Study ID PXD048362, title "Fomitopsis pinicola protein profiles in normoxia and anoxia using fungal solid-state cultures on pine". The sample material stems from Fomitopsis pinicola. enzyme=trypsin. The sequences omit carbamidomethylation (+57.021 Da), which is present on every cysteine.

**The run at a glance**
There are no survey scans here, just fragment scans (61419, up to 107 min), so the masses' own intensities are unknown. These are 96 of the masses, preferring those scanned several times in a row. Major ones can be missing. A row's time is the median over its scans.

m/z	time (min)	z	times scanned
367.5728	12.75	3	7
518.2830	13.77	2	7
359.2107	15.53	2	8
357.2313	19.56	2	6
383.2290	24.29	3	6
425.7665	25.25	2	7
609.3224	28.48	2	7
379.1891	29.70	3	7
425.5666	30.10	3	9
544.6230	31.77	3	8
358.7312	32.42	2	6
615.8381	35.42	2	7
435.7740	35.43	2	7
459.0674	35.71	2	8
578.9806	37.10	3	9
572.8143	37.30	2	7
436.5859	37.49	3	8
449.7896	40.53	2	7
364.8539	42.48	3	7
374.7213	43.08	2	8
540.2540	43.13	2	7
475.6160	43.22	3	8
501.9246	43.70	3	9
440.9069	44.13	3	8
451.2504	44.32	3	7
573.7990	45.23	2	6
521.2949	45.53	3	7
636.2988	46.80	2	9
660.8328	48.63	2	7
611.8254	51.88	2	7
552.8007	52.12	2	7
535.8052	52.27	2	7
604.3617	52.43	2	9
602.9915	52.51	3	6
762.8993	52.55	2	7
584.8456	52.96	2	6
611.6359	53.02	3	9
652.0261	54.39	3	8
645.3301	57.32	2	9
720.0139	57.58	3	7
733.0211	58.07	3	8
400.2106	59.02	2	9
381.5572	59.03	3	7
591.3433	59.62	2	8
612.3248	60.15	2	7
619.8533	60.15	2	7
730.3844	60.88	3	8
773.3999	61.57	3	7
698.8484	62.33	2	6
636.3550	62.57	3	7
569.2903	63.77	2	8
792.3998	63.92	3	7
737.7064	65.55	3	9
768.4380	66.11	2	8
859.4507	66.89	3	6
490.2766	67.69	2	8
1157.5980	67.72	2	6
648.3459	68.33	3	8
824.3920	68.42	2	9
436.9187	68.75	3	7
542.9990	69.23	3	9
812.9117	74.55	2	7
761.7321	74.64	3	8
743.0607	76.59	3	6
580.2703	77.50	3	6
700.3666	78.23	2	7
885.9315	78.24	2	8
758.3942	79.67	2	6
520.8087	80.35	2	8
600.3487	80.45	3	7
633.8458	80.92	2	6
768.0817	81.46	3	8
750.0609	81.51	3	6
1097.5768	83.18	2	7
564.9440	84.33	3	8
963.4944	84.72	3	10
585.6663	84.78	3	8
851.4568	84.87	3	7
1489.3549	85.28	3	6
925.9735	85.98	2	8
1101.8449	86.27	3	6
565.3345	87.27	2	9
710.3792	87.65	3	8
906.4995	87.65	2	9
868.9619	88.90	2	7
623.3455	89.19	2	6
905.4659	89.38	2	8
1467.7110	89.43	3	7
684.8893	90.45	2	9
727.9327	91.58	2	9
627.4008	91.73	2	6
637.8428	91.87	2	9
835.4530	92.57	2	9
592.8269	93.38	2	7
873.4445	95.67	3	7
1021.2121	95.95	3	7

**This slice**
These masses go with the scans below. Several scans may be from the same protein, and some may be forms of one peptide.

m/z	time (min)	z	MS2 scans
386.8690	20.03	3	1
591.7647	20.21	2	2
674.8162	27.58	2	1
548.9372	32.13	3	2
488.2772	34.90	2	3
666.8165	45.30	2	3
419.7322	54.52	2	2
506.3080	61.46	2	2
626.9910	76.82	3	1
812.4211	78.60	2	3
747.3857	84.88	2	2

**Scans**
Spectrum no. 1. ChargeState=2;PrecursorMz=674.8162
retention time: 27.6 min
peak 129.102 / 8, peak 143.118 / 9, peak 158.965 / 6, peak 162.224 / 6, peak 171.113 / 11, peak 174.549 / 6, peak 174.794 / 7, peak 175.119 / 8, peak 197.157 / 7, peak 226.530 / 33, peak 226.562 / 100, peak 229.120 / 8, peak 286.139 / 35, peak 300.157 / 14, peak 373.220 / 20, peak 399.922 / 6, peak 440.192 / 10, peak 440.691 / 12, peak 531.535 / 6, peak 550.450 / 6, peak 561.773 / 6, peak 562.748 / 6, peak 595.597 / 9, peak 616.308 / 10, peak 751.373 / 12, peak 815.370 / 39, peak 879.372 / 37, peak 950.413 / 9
Ions assigned: 815.370 is y(7)-CH4SO; 879.372 is y(7); 286.139 is b(3); 373.220 is y(3); 300.157 is internal ADL; 171.113 is b(2); 440.192 is y(7)^2; 950.413 is y(8); 143.118 is a(2); 175.119 is y(1)
Peptide matches:
1. VADLAPM(ox)M(ox)DPTR [confident, 99%]
Protein: Ubiquitin-like modifier-activating enzyme ATG7 (FOMPIDRAFT_1022889, S8EGC3, Fomitopsis schrenkii)

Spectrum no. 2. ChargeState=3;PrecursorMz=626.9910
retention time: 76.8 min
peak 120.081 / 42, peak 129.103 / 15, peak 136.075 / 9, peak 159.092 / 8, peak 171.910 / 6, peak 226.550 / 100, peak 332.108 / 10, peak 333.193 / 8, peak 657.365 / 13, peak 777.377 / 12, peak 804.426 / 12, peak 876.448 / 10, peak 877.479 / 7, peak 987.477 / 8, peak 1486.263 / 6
Ions assigned: 120.081 is F immonium; 129.103 is y(1)-H2O; 777.377 is y(6); 804.426 is b(8); 876.448 is y(7); 332.108 is internal SDE; 987.477 is y(8)-NH3; 159.092 is W immonium; 333.193 is y(2)
Peptide matches:
1. AADKSALFAQVSDEIWK [fairly confident, 90%]
Protein: Ubiquitin-like modifier-activating enzyme ATG7 (FOMPIDRAFT_1022889, S8EGC3, Fomitopsis schrenkii)

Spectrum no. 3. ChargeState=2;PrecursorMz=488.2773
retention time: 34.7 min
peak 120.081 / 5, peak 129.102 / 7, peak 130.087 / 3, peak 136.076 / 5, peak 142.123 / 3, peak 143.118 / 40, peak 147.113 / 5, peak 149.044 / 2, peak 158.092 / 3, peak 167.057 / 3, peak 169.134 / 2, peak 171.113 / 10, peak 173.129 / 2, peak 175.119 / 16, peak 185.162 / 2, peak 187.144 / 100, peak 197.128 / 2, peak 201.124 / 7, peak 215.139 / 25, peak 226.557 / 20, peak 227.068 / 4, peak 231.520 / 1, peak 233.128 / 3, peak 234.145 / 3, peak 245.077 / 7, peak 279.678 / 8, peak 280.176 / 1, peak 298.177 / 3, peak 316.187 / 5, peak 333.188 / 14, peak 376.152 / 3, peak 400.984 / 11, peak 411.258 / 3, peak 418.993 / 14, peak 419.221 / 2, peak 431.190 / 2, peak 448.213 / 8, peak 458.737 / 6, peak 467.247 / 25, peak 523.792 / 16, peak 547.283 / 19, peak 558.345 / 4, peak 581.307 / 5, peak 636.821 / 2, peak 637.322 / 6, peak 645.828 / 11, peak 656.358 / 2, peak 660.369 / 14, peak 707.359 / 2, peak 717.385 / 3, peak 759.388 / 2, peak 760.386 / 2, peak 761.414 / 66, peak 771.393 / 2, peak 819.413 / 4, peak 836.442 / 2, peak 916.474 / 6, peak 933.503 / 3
Ions assigned: 187.144 is a(2); 761.414 is y(7); 215.139 is b(2); 547.283 is y(5); 175.119 is y(1); 333.188 is y(3); 660.369 is y(6); 448.213 is y(4); 316.187 is b(3); 298.177 is b(3)-H2O; 158.092 is y(1)-NH3; 411.258 is b(4)-H2O; 197.128 is b(2)-H2O; 431.190 is y(4)-NH3
Peptide matches:
1. TITLVDSAR [confident, 99%]
Protein: Ubiquitin-like modifier-activating enzyme ATG7 (FOMPIDRAFT_1022889, S8EGC3, Fomitopsis schrenkii)

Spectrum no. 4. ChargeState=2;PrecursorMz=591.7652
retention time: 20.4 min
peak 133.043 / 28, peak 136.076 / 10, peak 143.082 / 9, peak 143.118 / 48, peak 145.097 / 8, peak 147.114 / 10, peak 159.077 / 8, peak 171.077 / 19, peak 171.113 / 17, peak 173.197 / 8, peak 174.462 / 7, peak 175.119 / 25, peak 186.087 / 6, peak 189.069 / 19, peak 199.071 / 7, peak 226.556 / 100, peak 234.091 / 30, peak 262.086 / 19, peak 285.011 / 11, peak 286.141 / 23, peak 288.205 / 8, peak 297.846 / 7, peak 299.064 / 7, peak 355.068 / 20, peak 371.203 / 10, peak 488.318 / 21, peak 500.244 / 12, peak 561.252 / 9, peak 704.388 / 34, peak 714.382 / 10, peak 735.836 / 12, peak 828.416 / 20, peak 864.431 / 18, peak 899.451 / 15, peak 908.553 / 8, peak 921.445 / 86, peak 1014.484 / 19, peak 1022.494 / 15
Ions assigned: 921.445 is y(8); 704.388 is y(6); 234.091 is a(2); 133.043 is a(1); 175.119 is y(1); 488.318 is y(4); 262.086 is b(2); 864.431 is y(7); 1022.494 is y(9); 288.205 is y(2)
Peptide matches:
1. CTGCSETVLR [confident, 99%]
Protein: Ubiquitin-like modifier-activating enzyme ATG7 (FOMPIDRAFT_1022889, S8EGC3, Fomitopsis schrenkii)

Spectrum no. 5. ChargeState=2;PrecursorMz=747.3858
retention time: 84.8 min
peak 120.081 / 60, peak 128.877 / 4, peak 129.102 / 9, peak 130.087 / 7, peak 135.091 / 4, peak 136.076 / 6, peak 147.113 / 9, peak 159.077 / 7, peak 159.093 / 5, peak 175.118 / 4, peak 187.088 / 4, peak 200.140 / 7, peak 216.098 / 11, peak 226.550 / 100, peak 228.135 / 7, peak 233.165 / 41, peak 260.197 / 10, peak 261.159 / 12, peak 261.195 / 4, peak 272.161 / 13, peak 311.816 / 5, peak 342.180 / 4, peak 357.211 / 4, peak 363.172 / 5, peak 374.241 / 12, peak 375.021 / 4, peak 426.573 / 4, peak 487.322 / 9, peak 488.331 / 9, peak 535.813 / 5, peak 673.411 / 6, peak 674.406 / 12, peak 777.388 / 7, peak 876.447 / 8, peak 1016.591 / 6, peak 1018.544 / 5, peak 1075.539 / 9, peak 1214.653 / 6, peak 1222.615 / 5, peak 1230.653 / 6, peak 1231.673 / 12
Ions assigned: 120.081 is F immonium; 272.161 is b(3); 129.102 is y(1)-H2O; 147.113 is y(1); 1075.539 is y(9); 876.447 is y(7); 159.077 is b(2); 777.388 is y(6); 130.087 is y(1)-NH3; 159.093 is W immonium; 1222.615 is y(10)
Peptide matches:
1. SALFAQVSDEIWK [confident, 99%]
Protein: Ubiquitin-like modifier-activating enzyme ATG7 (FOMPIDRAFT_1022889, S8EGC3, Fomitopsis schrenkii)

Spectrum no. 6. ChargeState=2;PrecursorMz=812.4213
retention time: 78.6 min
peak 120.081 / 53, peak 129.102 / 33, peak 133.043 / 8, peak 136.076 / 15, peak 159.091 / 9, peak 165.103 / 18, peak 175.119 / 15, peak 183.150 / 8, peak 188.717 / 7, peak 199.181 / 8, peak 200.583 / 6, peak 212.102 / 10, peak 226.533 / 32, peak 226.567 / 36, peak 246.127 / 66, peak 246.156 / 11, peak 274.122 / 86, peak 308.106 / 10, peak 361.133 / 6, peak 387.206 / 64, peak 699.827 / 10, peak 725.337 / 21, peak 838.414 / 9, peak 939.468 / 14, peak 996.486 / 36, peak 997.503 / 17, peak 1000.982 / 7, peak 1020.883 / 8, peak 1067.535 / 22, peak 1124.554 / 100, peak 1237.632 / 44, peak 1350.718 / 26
Ions assigned: 1124.554 is y(11); 274.122 is b(2); 246.127 is a(2); 387.206 is b(3); 1237.632 is y(12); 996.486 is y(9); 1350.718 is y(13); 1067.535 is y(10); 725.337 is y(6); 175.119 is y(1); 136.076 is Y immonium; 939.468 is y(8); 246.156 is y(2); 838.414 is y(7); 133.043 is a(1)
Peptide matches:
1. CLLLGAGTLGCYVAR [confident, 99%]
Protein: Ubiquitin-like modifier-activating enzyme ATG7 (FOMPIDRAFT_1022889, S8EGC3, Fomitopsis schrenkii)

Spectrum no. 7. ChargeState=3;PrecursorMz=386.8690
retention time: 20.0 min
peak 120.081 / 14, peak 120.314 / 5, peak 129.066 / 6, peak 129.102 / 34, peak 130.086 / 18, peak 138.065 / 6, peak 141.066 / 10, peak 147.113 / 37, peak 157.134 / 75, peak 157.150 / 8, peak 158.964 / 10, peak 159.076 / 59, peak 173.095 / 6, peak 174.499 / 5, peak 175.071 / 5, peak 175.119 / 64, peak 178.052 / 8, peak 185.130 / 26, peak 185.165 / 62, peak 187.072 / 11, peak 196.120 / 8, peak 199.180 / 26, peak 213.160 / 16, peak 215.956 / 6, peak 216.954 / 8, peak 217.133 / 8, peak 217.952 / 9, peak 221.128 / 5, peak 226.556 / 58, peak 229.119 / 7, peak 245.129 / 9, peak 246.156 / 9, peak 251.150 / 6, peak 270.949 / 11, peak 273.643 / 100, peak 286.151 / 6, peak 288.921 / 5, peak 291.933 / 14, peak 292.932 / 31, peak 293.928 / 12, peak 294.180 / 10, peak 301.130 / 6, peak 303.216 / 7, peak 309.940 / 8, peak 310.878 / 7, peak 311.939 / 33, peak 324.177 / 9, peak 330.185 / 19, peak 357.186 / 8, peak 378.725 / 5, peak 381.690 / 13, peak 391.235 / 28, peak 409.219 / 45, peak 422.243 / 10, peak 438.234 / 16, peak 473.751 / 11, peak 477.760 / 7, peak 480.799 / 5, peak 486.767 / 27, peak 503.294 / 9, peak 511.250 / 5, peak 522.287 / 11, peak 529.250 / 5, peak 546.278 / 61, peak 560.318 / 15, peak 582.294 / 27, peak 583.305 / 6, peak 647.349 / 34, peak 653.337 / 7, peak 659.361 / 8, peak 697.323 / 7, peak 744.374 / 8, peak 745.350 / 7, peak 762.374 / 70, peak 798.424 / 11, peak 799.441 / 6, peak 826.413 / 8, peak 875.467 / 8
Ions assigned: 159.076 is a(2); 147.113 is y(1); 129.102 is y(1)-H2O; 391.235 is y(3); 486.767 is y(9)^2; 130.086 is y(1)-NH3; 120.081 is F immonium; 522.287 is y(10)^2; 187.072 is b(2); 294.180 is y(2); 422.243 is y(8)^2; 196.120 is y(3)^2; 697.323 is b(7); 477.760 is y(9)-H2O^2
Peptide matches:
1. DAERPAGAPFK [confident, 99%]
Protein: Ubiquitin-like modifier-activating enzyme ATG7 (FOMPIDRAFT_1022889, S8EGC3, Fomitopsis schrenkii)

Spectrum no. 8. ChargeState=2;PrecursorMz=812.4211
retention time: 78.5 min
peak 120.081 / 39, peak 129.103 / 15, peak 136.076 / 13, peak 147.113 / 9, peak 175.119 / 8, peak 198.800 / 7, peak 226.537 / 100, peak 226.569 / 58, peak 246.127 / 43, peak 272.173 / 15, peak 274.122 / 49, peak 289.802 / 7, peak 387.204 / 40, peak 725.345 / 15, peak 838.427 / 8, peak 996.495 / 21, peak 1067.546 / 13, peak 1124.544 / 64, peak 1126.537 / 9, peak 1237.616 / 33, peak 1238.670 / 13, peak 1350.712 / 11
The same precursor as scan 6 and at about the same time. Recurring here: scan 6's y(1), y(6), y(7), y(9), y(10), y(11), y(12) and y(13).
Ions assigned: 1124.544 is y(11); 274.122 is b(2); 246.127 is a(2); 387.204 is b(3); 1237.616 is y(12); 996.495 is y(9); 725.345 is y(6); 136.076 is Y immonium; 1067.546 is y(10); 1350.712 is y(13); 175.119 is y(1); 838.427 is y(7)
Peptide matches:
1. CLLLGAGTLGCYVAR [confident, 99%]
Protein: Ubiquitin-like modifier-activating enzyme ATG7 (FOMPIDRAFT_1022889, S8EGC3, Fomitopsis schrenkii)

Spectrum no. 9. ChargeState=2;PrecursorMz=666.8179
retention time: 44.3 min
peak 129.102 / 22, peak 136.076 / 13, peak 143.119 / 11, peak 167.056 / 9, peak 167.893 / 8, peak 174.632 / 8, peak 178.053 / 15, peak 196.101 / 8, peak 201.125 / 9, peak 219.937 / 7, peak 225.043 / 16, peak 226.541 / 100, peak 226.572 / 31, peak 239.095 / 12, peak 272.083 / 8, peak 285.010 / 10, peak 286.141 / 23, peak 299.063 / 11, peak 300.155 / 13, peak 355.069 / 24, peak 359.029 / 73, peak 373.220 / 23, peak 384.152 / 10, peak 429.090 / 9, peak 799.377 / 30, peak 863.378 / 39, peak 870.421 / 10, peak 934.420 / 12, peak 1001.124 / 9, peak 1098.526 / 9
Against scan 1, the neutral mass is about 16.00 Da lighter. The peaks in common include that scan's b(3) and y(3). Moved by the same mass: scan 1's y(7) to 863.378, y(8) to 934.420.
Ions assigned: 863.378 is y(7); 799.377 is y(7)-CH4SO; 373.220 is y(3); 286.141 is b(3); 934.420 is y(8); 143.119 is a(2); 1098.526 is y(10)-CH4SO
Peptide matches:
1. VADLAPMM(ox)DPTR [tentative, 50%]
2. VADLAPM(ox)MDPTR [doubtful, 35%]
The fragments leave the site open.
Protein: Ubiquitin-like modifier-activating enzyme ATG7 (FOMPIDRAFT_1022889, S8EGC3, Fomitopsis schrenkii)

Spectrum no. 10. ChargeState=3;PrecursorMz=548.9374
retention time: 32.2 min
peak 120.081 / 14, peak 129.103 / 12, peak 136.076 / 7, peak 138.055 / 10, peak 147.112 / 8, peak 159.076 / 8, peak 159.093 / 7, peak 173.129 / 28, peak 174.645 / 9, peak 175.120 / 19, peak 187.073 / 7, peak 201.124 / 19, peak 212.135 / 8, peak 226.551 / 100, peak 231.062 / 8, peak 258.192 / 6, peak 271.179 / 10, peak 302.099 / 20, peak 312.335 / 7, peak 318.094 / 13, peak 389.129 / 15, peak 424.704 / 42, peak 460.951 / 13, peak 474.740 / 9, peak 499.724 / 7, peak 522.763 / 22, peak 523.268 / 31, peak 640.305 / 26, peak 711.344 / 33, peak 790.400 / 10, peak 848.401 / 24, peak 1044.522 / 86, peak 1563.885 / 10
Ions assigned: 1044.522 is y(10); 424.704 is y(8)^2; 711.344 is y(7); 173.129 is a(2); 640.305 is y(6); 848.401 is y(8); 522.763 is y(10)^2; 302.099 is internal DDA; 175.120 is y(1); 201.124 is b(2); 389.129 is internal SDDA; 318.094 is internal SDD; 159.076 is internal AS; 231.062 is internal DD; 187.073 is internal DA; 136.076 is Y immonium
Peptide matches:
1. LSDDAVPVHASYSAGR [fairly confident, 90%]
Protein: Ubiquitin-like modifier-activating enzyme ATG7 (FOMPIDRAFT_1022889, S8EGC3, Fomitopsis schrenkii)

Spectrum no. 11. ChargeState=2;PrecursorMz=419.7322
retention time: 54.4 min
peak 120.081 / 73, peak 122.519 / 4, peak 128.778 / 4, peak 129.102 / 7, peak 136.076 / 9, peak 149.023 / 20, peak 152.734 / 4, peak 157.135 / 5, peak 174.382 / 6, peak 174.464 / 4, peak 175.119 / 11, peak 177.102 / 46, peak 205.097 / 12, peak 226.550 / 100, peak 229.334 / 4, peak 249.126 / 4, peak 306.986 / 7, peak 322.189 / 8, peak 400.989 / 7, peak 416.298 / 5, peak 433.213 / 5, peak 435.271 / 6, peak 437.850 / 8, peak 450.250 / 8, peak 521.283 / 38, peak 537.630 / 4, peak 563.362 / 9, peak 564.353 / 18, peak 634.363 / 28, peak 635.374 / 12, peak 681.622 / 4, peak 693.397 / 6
Ions assigned: 120.081 is F immonium; 177.102 is a(2); 521.283 is y(4); 634.363 is y(5); 205.097 is b(2); 175.119 is y(1); 450.250 is y(3); 322.189 is y(2)
Peptide matches:
1. GFLAQFR [confident, 99%]
Protein: Ubiquitin-like modifier-activating enzyme ATG7 (FOMPIDRAFT_1022889, S8EGC3, Fomitopsis schrenkii)

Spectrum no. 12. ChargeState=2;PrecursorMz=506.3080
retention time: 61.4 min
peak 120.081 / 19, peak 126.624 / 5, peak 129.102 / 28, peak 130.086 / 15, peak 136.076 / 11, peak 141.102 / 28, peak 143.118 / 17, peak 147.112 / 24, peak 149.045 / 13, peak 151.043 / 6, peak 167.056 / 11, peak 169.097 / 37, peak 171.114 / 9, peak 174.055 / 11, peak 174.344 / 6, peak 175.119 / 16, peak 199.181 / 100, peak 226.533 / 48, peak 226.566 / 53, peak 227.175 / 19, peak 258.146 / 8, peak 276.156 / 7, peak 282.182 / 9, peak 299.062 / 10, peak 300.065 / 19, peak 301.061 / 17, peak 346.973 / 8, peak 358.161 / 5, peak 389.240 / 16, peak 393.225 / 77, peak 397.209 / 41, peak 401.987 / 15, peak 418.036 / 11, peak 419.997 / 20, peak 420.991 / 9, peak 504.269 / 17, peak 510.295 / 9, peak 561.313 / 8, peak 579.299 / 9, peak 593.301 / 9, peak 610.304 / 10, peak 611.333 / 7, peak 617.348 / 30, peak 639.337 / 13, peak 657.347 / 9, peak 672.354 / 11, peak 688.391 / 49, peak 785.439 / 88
Ions assigned: 199.181 is a(2); 785.439 is y(7); 393.225 is y(7)^2; 688.391 is y(6); 397.209 is internal PALD; 169.097 is internal PA; 617.348 is y(5); 141.102 is internal PA-CO; 129.102 is y(1)-H2O; 147.112 is y(1); 227.175 is b(2); 504.269 is y(4); 389.240 is y(3); 130.086 is y(1)-NH3; 639.337 is internal PALDLE; 282.182 is internal LPA; 510.295 is internal PALDL; 258.146 is y(2)-H2O; 276.156 is y(2); 358.161 is internal DLE
Peptide matches:
1. ILPALDLEK [confident, 99%]
Protein: Ubiquitin-like modifier-activating enzyme ATG7 (FOMPIDRAFT_1022889, S8EGC3, Fomitopsis schrenkii)

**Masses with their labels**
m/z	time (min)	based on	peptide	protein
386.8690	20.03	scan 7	DAERPAGAPFK	Ubiquitin-like modifier-activating enzyme ATG7 (S8EGC3)
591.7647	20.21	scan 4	CTGCSETVLR	Ubiquitin-like modifier-activating enzyme ATG7 (S8EGC3)
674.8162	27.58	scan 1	VADLAPM(ox)M(ox)DPTR	Ubiquitin-like modifier-activating enzyme ATG7 (S8EGC3)
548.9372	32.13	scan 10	LSDDAVPVHASYSAGR	Ubiquitin-like modifier-activating enzyme ATG7 (S8EGC3)
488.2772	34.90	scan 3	TITLVDSAR	Ubiquitin-like modifier-activating enzyme ATG7 (S8EGC3)
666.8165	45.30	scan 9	VADLAPMM(ox)DPTR (site uncertain)	Ubiquitin-like modifier-activating enzyme ATG7 (S8EGC3)
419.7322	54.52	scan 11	GFLAQFR	Ubiquitin-like modifier-activating enzyme ATG7 (S8EGC3)
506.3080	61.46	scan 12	ILPALDLEK	Ubiquitin-like modifier-activating enzyme ATG7 (S8EGC3)
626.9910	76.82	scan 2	AADKSALFAQVSDEIWK	Ubiquitin-like modifier-activating enzyme ATG7 (S8EGC3)
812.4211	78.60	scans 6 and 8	CLLLGAGTLGCYVAR	Ubiquitin-like modifier-activating enzyme ATG7 (S8EGC3)
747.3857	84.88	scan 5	SALFAQVSDEIWK	Ubiquitin-like modifier-activating enzyme ATG7 (S8EGC3)

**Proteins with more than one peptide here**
- Scans 1, 2, 3, 4, 5, 6, 7, 8, 9, 10, 11 and 12: 10 peptides of Ubiquitin-like modifier-activating enzyme ATG7 (FOMPIDRAFT_1022889, S8EGC3, Fomitopsis schrenkii). These scans cover residues 31-46, 98-114, 261-271, 308-319, 336-344, 350-364, 373-381, 601-607 and 619-628 of its 682 residues.